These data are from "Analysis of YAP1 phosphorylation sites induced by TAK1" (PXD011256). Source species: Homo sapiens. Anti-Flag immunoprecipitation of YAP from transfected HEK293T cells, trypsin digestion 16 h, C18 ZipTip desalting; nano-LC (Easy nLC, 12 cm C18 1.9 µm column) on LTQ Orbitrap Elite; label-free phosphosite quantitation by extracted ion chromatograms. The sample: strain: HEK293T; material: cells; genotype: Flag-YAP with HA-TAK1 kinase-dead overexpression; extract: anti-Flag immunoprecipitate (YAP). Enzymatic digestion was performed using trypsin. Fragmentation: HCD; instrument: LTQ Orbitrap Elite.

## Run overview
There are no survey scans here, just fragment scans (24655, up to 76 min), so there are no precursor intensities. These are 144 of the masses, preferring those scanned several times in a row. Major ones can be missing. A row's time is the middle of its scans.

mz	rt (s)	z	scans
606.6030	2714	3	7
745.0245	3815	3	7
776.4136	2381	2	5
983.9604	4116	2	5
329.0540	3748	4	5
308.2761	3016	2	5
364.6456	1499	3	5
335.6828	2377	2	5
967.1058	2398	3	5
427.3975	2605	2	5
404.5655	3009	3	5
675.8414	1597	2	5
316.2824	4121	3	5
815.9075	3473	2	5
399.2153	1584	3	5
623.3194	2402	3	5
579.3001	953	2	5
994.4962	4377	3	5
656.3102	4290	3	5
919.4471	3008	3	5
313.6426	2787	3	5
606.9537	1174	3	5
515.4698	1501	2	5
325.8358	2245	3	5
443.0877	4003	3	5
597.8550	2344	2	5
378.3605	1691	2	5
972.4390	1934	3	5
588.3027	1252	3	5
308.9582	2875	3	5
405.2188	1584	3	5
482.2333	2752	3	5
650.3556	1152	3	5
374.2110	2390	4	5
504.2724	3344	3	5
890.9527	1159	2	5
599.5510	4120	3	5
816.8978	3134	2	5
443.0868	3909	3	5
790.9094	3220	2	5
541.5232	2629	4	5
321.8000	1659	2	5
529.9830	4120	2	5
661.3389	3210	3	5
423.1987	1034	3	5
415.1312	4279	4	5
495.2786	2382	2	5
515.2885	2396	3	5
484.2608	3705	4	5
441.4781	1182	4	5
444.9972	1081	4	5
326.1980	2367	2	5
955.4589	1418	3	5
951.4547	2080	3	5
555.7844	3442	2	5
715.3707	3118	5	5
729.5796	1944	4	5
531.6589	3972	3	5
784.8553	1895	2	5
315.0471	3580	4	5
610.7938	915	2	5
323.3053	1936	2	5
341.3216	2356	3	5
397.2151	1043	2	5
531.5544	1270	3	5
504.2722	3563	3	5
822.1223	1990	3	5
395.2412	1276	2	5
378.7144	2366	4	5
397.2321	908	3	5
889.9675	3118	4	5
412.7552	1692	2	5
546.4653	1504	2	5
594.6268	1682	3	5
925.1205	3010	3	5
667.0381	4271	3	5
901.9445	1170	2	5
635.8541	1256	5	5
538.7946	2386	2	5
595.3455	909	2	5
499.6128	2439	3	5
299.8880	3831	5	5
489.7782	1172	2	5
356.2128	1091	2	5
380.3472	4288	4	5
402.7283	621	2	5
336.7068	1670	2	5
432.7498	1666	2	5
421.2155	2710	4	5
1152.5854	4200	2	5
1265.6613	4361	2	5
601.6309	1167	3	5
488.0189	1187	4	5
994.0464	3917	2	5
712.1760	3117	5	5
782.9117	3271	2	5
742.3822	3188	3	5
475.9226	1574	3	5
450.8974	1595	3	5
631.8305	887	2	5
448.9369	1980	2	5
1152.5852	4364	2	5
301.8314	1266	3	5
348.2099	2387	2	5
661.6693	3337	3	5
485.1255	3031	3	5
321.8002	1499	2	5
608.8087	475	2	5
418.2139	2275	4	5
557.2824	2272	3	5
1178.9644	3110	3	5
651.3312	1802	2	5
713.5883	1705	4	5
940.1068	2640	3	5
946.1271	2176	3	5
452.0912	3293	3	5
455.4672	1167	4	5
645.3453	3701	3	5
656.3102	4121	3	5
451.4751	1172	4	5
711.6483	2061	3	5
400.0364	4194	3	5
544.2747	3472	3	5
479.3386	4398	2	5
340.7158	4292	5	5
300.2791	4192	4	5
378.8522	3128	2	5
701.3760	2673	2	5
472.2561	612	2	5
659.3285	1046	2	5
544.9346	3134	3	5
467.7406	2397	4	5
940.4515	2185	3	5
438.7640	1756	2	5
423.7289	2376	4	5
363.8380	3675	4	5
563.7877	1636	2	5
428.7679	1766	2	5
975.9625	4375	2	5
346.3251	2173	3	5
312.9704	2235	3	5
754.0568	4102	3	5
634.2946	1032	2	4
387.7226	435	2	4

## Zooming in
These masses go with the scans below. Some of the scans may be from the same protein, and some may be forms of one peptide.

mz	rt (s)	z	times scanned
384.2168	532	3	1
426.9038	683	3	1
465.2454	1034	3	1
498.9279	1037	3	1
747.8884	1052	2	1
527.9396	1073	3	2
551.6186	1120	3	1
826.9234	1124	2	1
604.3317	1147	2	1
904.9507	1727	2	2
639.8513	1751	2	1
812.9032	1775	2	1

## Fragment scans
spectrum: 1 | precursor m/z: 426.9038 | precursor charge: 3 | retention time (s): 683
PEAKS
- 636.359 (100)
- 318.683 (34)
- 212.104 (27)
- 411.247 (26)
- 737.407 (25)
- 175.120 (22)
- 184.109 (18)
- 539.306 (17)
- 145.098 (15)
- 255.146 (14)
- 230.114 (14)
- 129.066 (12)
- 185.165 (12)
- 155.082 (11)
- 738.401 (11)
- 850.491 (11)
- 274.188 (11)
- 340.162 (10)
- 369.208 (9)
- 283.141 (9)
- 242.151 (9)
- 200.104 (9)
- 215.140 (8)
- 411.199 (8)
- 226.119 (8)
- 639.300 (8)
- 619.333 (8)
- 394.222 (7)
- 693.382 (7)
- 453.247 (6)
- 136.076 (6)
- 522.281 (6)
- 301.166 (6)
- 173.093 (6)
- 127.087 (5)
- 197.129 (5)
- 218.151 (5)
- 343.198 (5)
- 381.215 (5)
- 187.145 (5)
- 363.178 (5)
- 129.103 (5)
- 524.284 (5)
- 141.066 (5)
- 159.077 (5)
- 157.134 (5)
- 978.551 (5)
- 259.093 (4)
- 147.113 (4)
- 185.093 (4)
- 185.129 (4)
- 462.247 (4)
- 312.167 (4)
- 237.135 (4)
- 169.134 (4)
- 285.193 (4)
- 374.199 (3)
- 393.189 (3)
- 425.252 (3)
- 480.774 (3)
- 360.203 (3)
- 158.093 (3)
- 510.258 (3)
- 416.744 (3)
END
Identified fragments: 175.12 is y1 +R; 274.19 is y2 +V; 411.25 is y3 +H; 539.31 is y4 +Q; 636.36 is y5 +P; 318.68 is y5++; 737.41 is y6 +T; 369.21 is y6++; 850.49 is y7 +L; 978.55 is y9 +GA; 129.07 is b2 +AG; 230.11 is b3 +T; 158.09 is y1-NH3; 394.22 is y3-NH3; 522.28 is y4-NH3; 619.33 is y5-NH3; 360.20 is y6-H2O++; 416.74 is y7-H2O++; 480.77 is y9-H2O++; 212.10 is b3-H2O; 283.14 is b4-H2O; 340.16 is b5-H2O; 411.20 is b6-H2O; 524.28 is b7-H2O; 141.07 is internal-GT-H2O; 145.10 is internal-TA-CO; 155.08 is internal-TA-H2O; 157.13 is internal-AL-CO; 159.08 is internal-GT; 173.09 is internal-TA; 185.13 is internal-AL; 187.15 is internal-LT-CO; 197.13 is internal-LT-H2O; 200.10 is internal-AGA; 215.14 is internal-LT; 226.12 is internal-PQ; 237.14 is internal-HV; 242.15 is internal-GAL; 343.20 is internal-GALT; 363.18 is internal-PQH; 462.25 is internal-PQHV
What it could be:
1) AGTAGALTPQHVR (99%)
Source protein: Transcriptional coactivator YAP1 (YAP1, P46937)

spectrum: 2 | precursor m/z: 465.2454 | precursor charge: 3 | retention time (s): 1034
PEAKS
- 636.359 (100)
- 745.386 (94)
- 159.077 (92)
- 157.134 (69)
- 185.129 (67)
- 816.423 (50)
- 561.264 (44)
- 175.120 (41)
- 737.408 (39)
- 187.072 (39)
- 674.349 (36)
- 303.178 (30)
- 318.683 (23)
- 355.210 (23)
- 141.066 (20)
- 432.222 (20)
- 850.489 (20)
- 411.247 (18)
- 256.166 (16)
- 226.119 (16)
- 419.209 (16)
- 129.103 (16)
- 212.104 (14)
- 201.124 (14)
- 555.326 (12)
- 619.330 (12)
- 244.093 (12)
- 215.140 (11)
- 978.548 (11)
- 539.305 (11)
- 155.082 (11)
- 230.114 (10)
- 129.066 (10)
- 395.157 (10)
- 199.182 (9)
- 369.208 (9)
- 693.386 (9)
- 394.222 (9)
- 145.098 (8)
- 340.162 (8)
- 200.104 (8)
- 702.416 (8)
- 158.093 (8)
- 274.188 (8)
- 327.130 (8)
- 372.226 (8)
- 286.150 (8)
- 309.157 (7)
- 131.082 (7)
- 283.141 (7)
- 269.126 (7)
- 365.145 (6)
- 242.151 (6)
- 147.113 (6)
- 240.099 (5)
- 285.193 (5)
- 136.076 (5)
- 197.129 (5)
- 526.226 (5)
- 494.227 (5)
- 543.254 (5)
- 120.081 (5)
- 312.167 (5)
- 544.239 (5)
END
Against scan 1, this peptide measures about 115.02 Da heavier. Shared peaks include scan 1's y3, y4, y5, y5++, y6, y6++, y7 and y9. Moved by the same mass: that scan's b2 to 244.09 (b3 here).
Identified fragments: 175.12 is y1 +R; 274.19 is y2 +V; 411.25 is y3 +H; 539.31 is y4 +Q; 636.36 is y5 +P; 318.68 is y5++; 737.41 is y6 +T; 369.21 is y6++; 850.49 is y7 +L; 978.55 is y9 +GA; 187.07 is b2 +DA; 244.09 is b3 +G; 544.24 is b7; 158.09 is y1-NH3; 394.22 is y3-NH3; 619.33 is y5-NH3; 327.13 is b4-H2O; 526.23 is b7-H2O; 159.08 is a2; 200.10 is internal-AGA; 212.10 is internal-AGT-H2O; 230.11 is internal-AGT; 242.15 is internal-GAL
What it could be:
1) DAGTAGALTPQHVR (99%)
Source protein: Transcriptional coactivator YAP1 (YAP1, P46937)

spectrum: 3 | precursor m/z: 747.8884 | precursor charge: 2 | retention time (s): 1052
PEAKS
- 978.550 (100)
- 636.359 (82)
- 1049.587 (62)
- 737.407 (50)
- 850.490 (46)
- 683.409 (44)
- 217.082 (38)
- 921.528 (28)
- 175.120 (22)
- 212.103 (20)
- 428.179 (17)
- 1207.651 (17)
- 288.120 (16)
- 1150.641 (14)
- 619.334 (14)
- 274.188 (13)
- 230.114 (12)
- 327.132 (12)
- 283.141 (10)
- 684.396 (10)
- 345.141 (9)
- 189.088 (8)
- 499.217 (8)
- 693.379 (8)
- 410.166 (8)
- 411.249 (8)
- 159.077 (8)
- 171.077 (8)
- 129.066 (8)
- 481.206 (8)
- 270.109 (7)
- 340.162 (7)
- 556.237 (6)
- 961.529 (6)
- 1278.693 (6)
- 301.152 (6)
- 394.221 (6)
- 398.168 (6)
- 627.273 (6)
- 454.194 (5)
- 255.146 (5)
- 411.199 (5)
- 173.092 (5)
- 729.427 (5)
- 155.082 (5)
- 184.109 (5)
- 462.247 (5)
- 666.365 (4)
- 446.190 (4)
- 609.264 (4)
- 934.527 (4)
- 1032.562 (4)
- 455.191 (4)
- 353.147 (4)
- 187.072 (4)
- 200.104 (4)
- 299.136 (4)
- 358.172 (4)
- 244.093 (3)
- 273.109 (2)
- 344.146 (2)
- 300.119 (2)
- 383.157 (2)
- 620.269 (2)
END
Compared with scan 2, this peptide measures about 101.05 Da heavier. The peaks in common include scan 2's y1, y2, y3, y5, y6, y7 and y9. Shifted by that mass: scan 2's b2 to 288.12 (b3 here), b3 to 345.14 (b4 here).
Identified fragments: 175.12 is y1 +R; 274.19 is y2 +V; 411.25 is y3 +H; 636.36 is y5 +PQ; 737.41 is y6 +T; 850.49 is y7 +L; 921.53 is y8 +A; 978.55 is y9 +G; 1049.59 is y10 +A; 1150.64 is y11 +T; 1207.65 is y12 +G; 1278.69 is y13 +A; 217.08 is b2 +TD; 288.12 is b3 +A; 345.14 is b4 +G; 446.19 is b5 +T; 394.22 is y3-NH3; 619.33 is y5-NH3; 961.53 is y9-NH3; 1032.56 is y10-NH3; 270.11 is b3-H2O; 327.13 is b4-H2O; 428.18 is b5-H2O; 499.22 is b6-H2O; 556.24 is b7-H2O; 627.27 is b8-H2O; 189.09 is a2; 129.07 is internal-AG; 155.08 is internal-TA-H2O; 159.08 is internal-GT; 173.09 is internal-TA; 187.07 is internal-DA; 200.10 is internal-AGA; 212.10 is internal-AGT-H2O; 230.11 is internal-AGT; 244.09 is internal-DAG; 301.15 is internal-AGTA; 462.25 is internal-PQHV
What it could be:
1) TDAGTAGALTPQHVR (99%)
Source protein: Transcriptional coactivator YAP1 (YAP1, P46937)

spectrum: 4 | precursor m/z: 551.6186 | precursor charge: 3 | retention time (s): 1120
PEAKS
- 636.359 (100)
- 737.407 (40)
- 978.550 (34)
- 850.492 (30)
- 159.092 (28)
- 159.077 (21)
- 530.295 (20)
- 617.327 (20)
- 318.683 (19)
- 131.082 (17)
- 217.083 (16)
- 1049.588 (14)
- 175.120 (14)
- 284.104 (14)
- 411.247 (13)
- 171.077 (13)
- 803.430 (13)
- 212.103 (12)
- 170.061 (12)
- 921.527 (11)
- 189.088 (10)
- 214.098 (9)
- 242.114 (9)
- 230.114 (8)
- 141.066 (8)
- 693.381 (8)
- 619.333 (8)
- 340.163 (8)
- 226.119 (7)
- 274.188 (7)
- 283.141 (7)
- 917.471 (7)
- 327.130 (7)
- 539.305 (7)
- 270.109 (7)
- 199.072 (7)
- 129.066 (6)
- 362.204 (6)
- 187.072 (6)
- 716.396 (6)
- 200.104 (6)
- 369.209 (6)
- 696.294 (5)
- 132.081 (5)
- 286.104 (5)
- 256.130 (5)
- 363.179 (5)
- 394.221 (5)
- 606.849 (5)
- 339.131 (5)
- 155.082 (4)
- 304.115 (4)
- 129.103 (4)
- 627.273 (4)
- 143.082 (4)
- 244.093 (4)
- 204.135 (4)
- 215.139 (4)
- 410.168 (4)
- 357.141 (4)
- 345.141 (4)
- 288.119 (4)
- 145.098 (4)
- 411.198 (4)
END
Relative to scan 3, this peptide measures about 158.07 Da heavier. The peaks in common include scan 3's y2, y3, y5, y6, y7, y8, y9 and y10.
Identified fragments: 175.12 is y1 +R; 274.19 is y2 +V; 411.25 is y3 +H; 539.31 is y4 +Q; 636.36 is y5 +P; 318.68 is y5++; 737.41 is y6 +T; 369.21 is y6++; 850.49 is y7 +L; 921.53 is y8 +A; 978.55 is y9 +G; 1049.59 is y10 +A; 159.08 is b2 +AS; 394.22 is y3-NH3; 619.33 is y5-NH3; 141.07 is b2-H2O; 242.11 is b3-H2O; 357.14 is b4-H2O; 131.08 is a2; 129.07 is internal-AG; 171.08 is internal-ST-H2O; 187.07 is internal-DA; 189.09 is internal-ST; 199.07 is internal-TD-H2O; 200.10 is internal-AGA; 212.10 is internal-AGT-H2O; 215.14 is internal-LT; 217.08 is internal-TD; 226.12 is internal-PQ; 230.11 is internal-AGT; 244.09 is internal-DAG; 270.11 is internal-TDA-H2O; 286.10 is internal-STD-H2O; 288.12 is internal-TDA; 304.12 is internal-STD; 345.14 is internal-TDAG; 363.18 is internal-PQH
What it could be:
1) ASTDAGTAGALTPQHVR (99%)
Source protein: Transcriptional coactivator YAP1 (YAP1, P46937)

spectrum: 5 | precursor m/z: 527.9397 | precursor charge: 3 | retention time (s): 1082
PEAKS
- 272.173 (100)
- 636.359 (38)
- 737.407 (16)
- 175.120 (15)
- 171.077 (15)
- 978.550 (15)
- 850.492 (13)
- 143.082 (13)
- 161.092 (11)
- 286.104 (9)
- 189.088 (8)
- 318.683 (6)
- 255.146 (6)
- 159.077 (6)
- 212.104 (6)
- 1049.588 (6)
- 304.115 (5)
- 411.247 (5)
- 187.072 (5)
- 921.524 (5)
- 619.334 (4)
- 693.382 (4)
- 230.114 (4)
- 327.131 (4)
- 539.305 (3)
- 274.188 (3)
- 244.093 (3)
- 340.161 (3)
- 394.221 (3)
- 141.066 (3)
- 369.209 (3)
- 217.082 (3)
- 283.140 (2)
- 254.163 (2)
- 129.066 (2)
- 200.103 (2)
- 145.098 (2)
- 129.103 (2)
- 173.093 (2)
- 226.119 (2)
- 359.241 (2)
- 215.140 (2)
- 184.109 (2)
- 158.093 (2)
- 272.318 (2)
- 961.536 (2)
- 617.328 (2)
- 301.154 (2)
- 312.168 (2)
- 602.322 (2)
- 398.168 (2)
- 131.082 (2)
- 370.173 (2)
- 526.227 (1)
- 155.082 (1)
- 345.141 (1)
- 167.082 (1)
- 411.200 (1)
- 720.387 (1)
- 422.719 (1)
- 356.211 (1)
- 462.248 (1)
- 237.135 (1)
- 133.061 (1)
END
Compared with scan 4, this peptide measures about 71.04 Da lighter. Recurring here: that scan's y5, y5++, y6, y6++, y7, y8, y9 and y10.
Identified fragments: 175.12 is y1 +R; 274.19 is y2 +V; 411.25 is y3 +H; 539.31 is y4 +Q; 636.36 is y5 +P; 318.68 is y5++; 737.41 is y6 +T; 369.21 is y6++; 850.49 is y7 +L; 921.52 is y8 +A; 978.55 is y9 +G; 1049.59 is y10 +A; 189.09 is b2 +ST; 304.12 is b3 +D; 158.09 is y1-NH3; 394.22 is y3-NH3; 619.33 is y5-NH3; 720.39 is y6-NH3; 171.08 is b2-H2O; 286.10 is b3-H2O; 161.09 is a2; 129.07 is internal-AG; 131.08 is internal-GT-CO; 141.07 is internal-GT-H2O; 145.10 is internal-TA-CO; 155.08 is internal-TA-H2O; 159.08 is internal-GT; 173.09 is internal-TA; 187.07 is internal-DA; 200.10 is internal-AGA; 212.10 is internal-AGT-H2O; 215.14 is internal-LT; 217.08 is internal-TD; 226.12 is internal-PQ; 230.11 is internal-AGT; 237.14 is internal-HV; 244.09 is internal-DAG; 301.15 is internal-AGTA; 345.14 is internal-TDAG; 462.25 is internal-PQHV
What it could be:
1) STDAGTAGALTPQHVR (99%)
Source protein: Transcriptional coactivator YAP1 (YAP1, P46937)

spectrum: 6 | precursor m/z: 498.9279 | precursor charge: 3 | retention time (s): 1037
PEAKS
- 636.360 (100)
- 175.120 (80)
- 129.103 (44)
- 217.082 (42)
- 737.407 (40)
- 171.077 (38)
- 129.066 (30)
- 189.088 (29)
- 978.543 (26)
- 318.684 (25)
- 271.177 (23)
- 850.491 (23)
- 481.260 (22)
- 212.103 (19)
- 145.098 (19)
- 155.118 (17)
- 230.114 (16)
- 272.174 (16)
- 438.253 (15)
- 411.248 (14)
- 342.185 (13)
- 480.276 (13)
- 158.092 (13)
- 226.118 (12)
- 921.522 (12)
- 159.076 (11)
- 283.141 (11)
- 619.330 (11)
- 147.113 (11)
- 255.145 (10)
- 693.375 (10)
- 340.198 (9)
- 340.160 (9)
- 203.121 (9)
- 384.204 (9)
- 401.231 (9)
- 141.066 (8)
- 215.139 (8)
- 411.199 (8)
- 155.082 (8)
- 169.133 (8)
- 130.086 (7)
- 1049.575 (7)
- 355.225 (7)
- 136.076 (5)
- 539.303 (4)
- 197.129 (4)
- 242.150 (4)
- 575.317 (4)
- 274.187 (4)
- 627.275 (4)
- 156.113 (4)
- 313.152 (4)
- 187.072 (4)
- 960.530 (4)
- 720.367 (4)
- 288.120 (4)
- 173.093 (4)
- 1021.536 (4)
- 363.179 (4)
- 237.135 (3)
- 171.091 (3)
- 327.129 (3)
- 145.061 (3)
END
Same neutral mass as scan 3, in a different charge state and at about the same time. Shared peaks include that scan's y1, y2, y3, y5, y6, y7, y8 and y9.
Identified fragments: 175.12 is y1 +R; 274.19 is y2 +V; 411.25 is y3 +H; 539.30 is y4 +Q; 636.36 is y5 +P; 318.68 is y5++; 737.41 is y6 +T; 850.49 is y7 +L; 921.52 is y8 +A; 978.54 is y9 +G; 217.08 is b2 +TD; 288.12 is b3 +A; 158.09 is y1-NH3; 619.33 is y5-NH3; 960.53 is y9-H2O; 481.26 is y9-NH3++; 327.13 is b4-H2O; 627.28 is b8-H2O; 189.09 is a2; 129.07 is internal-AG; 141.07 is internal-GT-H2O; 145.10 is internal-TA-CO; 155.08 is internal-TA-H2O; 159.08 is internal-GT; 173.09 is internal-TA; 187.07 is internal-DA; 197.13 is internal-LT-H2O; 212.10 is internal-AGT-H2O; 215.14 is internal-LT; 226.12 is internal-PQ; 230.11 is internal-AGT; 237.14 is internal-HV; 242.15 is internal-GAL; 363.18 is internal-PQH
What it could be:
1) TDAGTAGALTPQHVR (99%)
Source protein: Transcriptional coactivator YAP1 (YAP1, P46937)

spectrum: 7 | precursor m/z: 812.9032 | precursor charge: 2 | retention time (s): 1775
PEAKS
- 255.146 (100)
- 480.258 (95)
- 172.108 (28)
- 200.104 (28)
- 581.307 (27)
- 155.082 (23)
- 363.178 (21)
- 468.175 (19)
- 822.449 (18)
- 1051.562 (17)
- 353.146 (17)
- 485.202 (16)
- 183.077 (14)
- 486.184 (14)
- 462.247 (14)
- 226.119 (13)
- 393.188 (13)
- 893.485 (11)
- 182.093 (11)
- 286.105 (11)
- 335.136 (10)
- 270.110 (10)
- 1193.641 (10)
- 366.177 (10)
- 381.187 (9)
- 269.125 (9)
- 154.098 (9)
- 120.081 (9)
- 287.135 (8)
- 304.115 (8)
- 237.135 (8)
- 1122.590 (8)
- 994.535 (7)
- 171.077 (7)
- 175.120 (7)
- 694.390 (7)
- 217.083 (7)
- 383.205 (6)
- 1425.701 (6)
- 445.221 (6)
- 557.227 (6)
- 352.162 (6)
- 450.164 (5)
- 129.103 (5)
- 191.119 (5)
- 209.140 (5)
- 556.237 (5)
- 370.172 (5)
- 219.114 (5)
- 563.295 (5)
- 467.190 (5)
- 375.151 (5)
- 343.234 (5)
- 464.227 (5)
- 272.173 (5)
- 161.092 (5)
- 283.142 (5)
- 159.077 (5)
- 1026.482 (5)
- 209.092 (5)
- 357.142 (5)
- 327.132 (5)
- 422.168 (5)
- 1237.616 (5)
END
Identified fragments: 255.15 is y2 +HV; 383.21 is y3 +Q; 480.26 is y4 +P; 581.31 is y5 +T; 694.39 is y6 +L; 822.45 is y8 +GA; 893.49 is y9 +A; 994.54 is y10 +T; 1051.56 is y11 +G; 1122.59 is y12 +A; 1237.62 is y13 +D; 1425.70 is y15 +ST; 200.10 is b2 +QA; 287.14 is b3 +S; 237.14 is y2-H2O; 366.18 is y3-NH3; 462.25 is y4-H2O; 563.30 is y5-H2O; 182.09 is b2-H2O; 183.08 is b2-NH3; 269.13 is b3-H2O; 270.11 is b3-NH3; 370.17 is b4-H2O; 485.20 is b5-H2O; 486.18 is b5-NH3; 556.24 is b6-H2O; 557.23 is b6-NH3; 1026.48 is b12-H2O; 172.11 is a2; 159.08 is internal-AS; 217.08 is internal-TD; 226.12 is internal-PQ; 286.11 is internal-STD-H2O; 304.12 is internal-STD; 363.18 is internal-PQH; 375.15 is internal-ASTD; 464.23 is internal-TPQH
What it could be:
1) QASTDAGTAGALTPQHV (99%)
Source protein: Transcriptional coactivator YAP1 (YAP1, P46937)

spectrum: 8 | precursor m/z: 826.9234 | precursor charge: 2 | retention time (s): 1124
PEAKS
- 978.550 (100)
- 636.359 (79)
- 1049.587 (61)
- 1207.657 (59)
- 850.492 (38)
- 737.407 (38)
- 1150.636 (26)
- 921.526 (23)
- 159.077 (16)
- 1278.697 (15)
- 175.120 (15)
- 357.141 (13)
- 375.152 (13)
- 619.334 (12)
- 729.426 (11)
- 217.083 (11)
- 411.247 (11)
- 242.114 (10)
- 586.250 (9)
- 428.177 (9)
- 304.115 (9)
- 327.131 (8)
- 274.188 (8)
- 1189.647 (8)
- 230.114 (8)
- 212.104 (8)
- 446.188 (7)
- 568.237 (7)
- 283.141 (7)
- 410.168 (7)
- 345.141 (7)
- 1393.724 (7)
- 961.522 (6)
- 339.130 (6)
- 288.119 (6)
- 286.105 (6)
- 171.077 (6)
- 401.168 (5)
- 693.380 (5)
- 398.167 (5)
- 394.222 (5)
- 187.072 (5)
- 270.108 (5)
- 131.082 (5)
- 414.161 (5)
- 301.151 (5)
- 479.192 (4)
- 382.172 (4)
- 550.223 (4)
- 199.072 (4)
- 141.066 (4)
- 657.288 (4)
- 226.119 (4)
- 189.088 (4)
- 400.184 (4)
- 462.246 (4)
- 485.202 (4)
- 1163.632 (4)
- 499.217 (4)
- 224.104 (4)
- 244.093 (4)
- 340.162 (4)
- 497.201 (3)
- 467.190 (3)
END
The same neutral mass as scan 4, at another charge and at about the same time. The peaks in common include scan 4's y2, y3, y5, y6, y7, y8, y9 and y10.
Identified fragments: 175.12 is y1 +R; 274.19 is y2 +V; 411.25 is y3 +H; 636.36 is y5 +PQ; 737.41 is y6 +T; 850.49 is y7 +L; 921.53 is y8 +A; 978.55 is y9 +G; 1049.59 is y10 +A; 1150.64 is y11 +T; 1207.66 is y12 +G; 1278.70 is y13 +A; 1393.72 is y14 +D; 159.08 is b2 +AS; 375.15 is b4 +TD; 446.19 is b5 +A; 394.22 is y3-NH3; 619.33 is y5-NH3; 961.52 is y9-NH3; 1189.65 is y12-H2O; 141.07 is b2-H2O; 242.11 is b3-H2O; 357.14 is b4-H2O; 428.18 is b5-H2O; 485.20 is b6-H2O; 586.25 is b7-H2O; 657.29 is b8-H2O; 131.08 is a2; 171.08 is internal-ST-H2O; 187.07 is internal-DA; 189.09 is internal-ST; 199.07 is internal-TD-H2O; 212.10 is internal-AGT-H2O; 217.08 is internal-TD; 226.12 is internal-PQ; 230.11 is internal-AGT; 244.09 is internal-DAG; 270.11 is internal-TDA-H2O; 286.11 is internal-STD-H2O; 288.12 is internal-TDA; 301.15 is internal-AGTA; 304.12 is internal-STD; 345.14 is internal-TDAG; 462.25 is internal-PQHV
What it could be:
1) ASTDAGTAGALTPQHVR (99%)
Source protein: Transcriptional coactivator YAP1 (YAP1, P46937)

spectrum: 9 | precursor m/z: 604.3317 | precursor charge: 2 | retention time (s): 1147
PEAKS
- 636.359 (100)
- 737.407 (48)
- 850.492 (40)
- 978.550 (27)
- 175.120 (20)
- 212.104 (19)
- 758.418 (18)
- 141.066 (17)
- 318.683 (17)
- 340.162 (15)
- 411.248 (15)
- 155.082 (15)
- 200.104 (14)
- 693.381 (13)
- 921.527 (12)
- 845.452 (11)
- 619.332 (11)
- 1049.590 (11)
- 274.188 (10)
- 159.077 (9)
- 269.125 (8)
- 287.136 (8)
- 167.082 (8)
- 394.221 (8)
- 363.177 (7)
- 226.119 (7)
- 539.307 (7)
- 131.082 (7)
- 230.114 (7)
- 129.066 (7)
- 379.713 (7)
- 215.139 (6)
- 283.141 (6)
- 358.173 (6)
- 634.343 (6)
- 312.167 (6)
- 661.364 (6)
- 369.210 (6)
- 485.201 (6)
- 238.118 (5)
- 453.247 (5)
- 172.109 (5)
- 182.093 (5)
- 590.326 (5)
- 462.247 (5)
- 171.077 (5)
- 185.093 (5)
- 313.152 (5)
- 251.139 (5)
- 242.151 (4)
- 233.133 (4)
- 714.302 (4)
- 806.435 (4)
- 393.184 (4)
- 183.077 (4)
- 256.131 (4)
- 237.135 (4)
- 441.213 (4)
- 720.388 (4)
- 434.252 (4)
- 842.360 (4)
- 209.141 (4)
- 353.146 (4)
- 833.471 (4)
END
Relative to scan 1, this peptide measures about 71.04 Da lighter. Recurring here: that scan's y2, y3, y4, y5, y6, y6++, y7 and y9. Moved by the same mass: scan 1's b3 to 159.08 (b2 here).
Identified fragments: 175.12 is y1 +R; 274.19 is y2 +V; 411.25 is y3 +H; 539.31 is y4 +Q; 636.36 is y5 +P; 737.41 is y6 +T; 369.21 is y6++; 850.49 is y7 +L; 921.53 is y8 +A; 978.55 is y9 +G; 1049.59 is y10 +A; 159.08 is b2 +GT; 230.11 is b3 +A; 287.14 is b4 +G; 358.17 is b5 +A; 394.22 is y3-NH3; 619.33 is y5-NH3; 720.39 is y6-NH3; 833.47 is y7-NH3; 141.07 is b2-H2O; 212.10 is b3-H2O; 269.13 is b4-H2O; 340.16 is b5-H2O; 453.25 is b6-H2O; 131.08 is a2; 129.07 is internal-AG; 200.10 is internal-AGA; 209.14 is internal-HV-CO; 215.14 is internal-LT; 226.12 is internal-PQ; 237.14 is internal-HV; 242.15 is internal-GAL; 363.18 is internal-PQH; 462.25 is internal-PQHV
What it could be:
1) GTAGALTPQHVR (99%)
Source protein: Transcriptional coactivator YAP1 (YAP1, P46937)

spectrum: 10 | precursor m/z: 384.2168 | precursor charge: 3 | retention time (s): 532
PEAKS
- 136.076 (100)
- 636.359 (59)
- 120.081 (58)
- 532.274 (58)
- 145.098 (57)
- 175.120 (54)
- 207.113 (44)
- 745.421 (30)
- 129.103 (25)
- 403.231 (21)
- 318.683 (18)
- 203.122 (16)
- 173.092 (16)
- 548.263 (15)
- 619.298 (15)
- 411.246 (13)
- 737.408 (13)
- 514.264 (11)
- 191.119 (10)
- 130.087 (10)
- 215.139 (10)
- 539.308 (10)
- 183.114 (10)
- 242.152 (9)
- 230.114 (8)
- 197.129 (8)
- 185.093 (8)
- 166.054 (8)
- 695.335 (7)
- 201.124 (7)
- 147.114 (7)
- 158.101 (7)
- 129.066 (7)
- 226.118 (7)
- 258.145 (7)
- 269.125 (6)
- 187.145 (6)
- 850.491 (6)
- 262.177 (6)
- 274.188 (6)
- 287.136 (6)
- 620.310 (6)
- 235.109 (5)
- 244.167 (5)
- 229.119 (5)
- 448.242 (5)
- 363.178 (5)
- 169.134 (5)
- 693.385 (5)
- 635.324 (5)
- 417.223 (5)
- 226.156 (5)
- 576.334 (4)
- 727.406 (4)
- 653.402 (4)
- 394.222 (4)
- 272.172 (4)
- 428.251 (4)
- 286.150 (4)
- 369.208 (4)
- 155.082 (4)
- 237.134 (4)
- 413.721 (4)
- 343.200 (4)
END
Compared with scan 9, the neutral mass is about 57.02 Da lighter. Recurring here: that scan's y1, y2, y3, y4, y5, y6, y6++ and y7. Moved by the same mass: scan 9's b3 to 173.09 (b2 here), b4 to 230.11 (b3 here).
Identified fragments: 175.12 is y1 +R; 274.19 is y2 +V; 411.25 is y3 +H; 539.31 is y4 +Q; 636.36 is y5 +P; 318.68 is y5++; 737.41 is y6 +T; 369.21 is y6++; 850.49 is y7 +L; 173.09 is b2 +TA; 230.11 is b3 +G; 394.22 is y3-NH3; 155.08 is b2-H2O; 145.10 is a2; 242.15 is internal-GAL; 343.20 is internal-GALT; 363.18 is internal-PQH
What it could be:
1) TAGALTPQHVR (99%)
Source protein: Transcriptional coactivator YAP1 (YAP1, P46937)

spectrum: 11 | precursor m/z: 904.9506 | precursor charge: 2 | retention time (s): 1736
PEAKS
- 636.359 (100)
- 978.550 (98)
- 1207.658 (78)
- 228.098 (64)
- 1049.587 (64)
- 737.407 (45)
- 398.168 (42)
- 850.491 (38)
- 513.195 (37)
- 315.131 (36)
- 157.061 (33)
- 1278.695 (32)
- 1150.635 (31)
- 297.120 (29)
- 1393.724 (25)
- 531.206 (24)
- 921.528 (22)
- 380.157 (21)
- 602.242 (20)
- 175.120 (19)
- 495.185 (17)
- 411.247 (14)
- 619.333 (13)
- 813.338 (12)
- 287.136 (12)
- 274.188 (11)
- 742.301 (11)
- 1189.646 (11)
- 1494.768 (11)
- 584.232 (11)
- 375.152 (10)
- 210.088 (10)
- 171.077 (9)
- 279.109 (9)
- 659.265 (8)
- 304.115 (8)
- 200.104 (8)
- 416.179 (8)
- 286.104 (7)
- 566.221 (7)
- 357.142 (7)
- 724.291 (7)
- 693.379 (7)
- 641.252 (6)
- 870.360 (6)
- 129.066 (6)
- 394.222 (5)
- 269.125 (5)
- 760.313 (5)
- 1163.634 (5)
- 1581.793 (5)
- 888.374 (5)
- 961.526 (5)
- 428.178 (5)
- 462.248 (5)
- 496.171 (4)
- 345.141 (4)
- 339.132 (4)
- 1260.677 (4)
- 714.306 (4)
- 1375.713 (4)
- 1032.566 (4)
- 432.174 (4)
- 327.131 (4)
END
Compared with scan 4, this peptide measures about 156.05 Da heavier. Shared peaks include that scan's y2, y3, y5, y6, y7, y8, y9 and y10. Shifted by that mass: scan 4's b2 to 315.13 (b3 here).
Identified fragments: 175.12 is y1 +R; 274.19 is y2 +V; 411.25 is y3 +H; 636.36 is y5 +PQ; 737.41 is y6 +T; 850.49 is y7 +L; 921.53 is y8 +A; 978.55 is y9 +G; 1049.59 is y10 +A; 1150.64 is y11 +T; 1207.66 is y12 +G; 1278.70 is y13 +A; 1393.72 is y14 +D; 1494.77 is y15 +T; 1581.79 is y16 +S; 157.06 is b1 +(+27.99)-Q; 228.10 is b2 +A; 315.13 is b3 +S; 416.18 is b4 +T; 531.21 is b5 +D; 602.24 is b6 +A; 659.27 is b7 +G; 760.31 is b8 +T; 888.37 is b10 +AG; 394.22 is y3-NH3; 619.33 is y5-NH3; 961.53 is y9-NH3; 1032.57 is y10-NH3; 1189.65 is y12-H2O; 1260.68 is y13-H2O; 1375.71 is y14-H2O; 210.09 is b2-H2O; 297.12 is b3-H2O; 398.17 is b4-H2O; 513.20 is b5-H2O; 584.23 is b6-H2O; 641.25 is b7-H2O; 742.30 is b8-H2O; 813.34 is b9-H2O; 870.36 is b10-H2O; 129.07 is a1; 200.10 is a2; 287.14 is a3; 286.10 is internal-STD-H2O; 304.12 is internal-STD; 345.14 is internal-TDAG; 375.15 is internal-ASTD; 462.25 is internal-PQHV
What it could be:
1) (+27.99)-QASTDAGTAGALTPQHVR (90%)
Source protein: Transcriptional coactivator YAP1 (YAP1, P46937)

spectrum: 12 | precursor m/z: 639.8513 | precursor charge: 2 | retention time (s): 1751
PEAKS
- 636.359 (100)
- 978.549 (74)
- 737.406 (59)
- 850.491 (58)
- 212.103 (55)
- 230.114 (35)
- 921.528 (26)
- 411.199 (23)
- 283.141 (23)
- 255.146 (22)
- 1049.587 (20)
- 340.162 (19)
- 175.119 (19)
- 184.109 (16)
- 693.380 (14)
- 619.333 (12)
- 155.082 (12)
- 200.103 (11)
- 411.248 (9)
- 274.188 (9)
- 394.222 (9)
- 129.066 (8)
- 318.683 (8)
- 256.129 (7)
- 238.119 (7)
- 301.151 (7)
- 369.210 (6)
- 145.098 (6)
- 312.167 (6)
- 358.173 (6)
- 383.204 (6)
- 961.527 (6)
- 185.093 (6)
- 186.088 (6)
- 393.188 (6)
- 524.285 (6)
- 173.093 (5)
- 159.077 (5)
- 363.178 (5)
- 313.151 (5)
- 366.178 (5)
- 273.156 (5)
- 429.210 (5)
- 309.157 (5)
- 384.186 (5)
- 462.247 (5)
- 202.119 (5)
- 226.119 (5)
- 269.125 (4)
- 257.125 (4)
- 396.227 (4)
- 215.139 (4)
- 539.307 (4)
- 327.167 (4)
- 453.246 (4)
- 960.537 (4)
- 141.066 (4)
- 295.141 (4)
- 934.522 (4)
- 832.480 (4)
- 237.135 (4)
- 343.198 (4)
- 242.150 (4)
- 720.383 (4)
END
Same neutral mass as scan 1, at another charge, but 18 min later. Shared peaks include scan 1's y2, y3, y4, y5, y6, y6++, y7 and y9.
Identified fragments: 175.12 is y1 +R; 274.19 is y2 +V; 411.25 is y3 +H; 539.31 is y4 +Q; 636.36 is y5 +P; 737.41 is y6 +T; 369.21 is y6++; 850.49 is y7 +L; 921.53 is y8 +A; 978.55 is y9 +G; 1049.59 is y10 +A; 129.07 is b2 +AG; 230.11 is b3 +T; 301.15 is b4 +A; 358.17 is b5 +G; 429.21 is b6 +A; 394.22 is y3-NH3; 619.33 is y5-NH3; 720.38 is y6-NH3; 832.48 is y7-H2O; 960.54 is y9-H2O; 961.53 is y9-NH3; 212.10 is b3-H2O; 283.14 is b4-H2O; 340.16 is b5-H2O; 411.20 is b6-H2O; 524.29 is b7-H2O; 202.12 is a3; 273.16 is a4; 141.07 is internal-GT-H2O; 145.10 is internal-TA-CO; 155.08 is internal-TA-H2O; 159.08 is internal-GT; 173.09 is internal-TA; 200.10 is internal-AGA; 215.14 is internal-LT; 226.12 is internal-PQ; 237.14 is internal-HV; 242.15 is internal-GAL; 309.16 is internal-TPQ-H2O; 327.17 is internal-TPQ; 343.20 is internal-GALT; 363.18 is internal-PQH; 462.25 is internal-PQHV
What it could be:
1) AGTAGALTPQHVR (99%)
Source protein: Transcriptional coactivator YAP1 (YAP1, P46937)

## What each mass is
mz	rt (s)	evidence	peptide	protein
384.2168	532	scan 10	TAGALTPQHVR	YAP1
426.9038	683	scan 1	AGTAGALTPQHVR	YAP1
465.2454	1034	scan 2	DAGTAGALTPQHVR	YAP1
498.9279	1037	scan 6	TDAGTAGALTPQHVR	YAP1
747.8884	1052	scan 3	TDAGTAGALTPQHVR	YAP1
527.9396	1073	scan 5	STDAGTAGALTPQHVR	YAP1
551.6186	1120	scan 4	ASTDAGTAGALTPQHVR	YAP1
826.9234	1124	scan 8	ASTDAGTAGALTPQHVR	YAP1
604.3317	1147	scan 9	GTAGALTPQHVR	YAP1
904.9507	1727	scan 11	(+27.99)-QASTDAGTAGALTPQHVR	YAP1
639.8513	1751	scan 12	AGTAGALTPQHVR	YAP1
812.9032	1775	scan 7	QASTDAGTAGALTPQHV	YAP1

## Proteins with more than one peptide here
- Scans 1, 2, 3, 4, 5, 6, 7, 8, 9, 10, 11 and 12: 9 peptides of Transcriptional coactivator YAP1 (YAP1, P46937). These scans cover residues 107-124 of its 504 residues.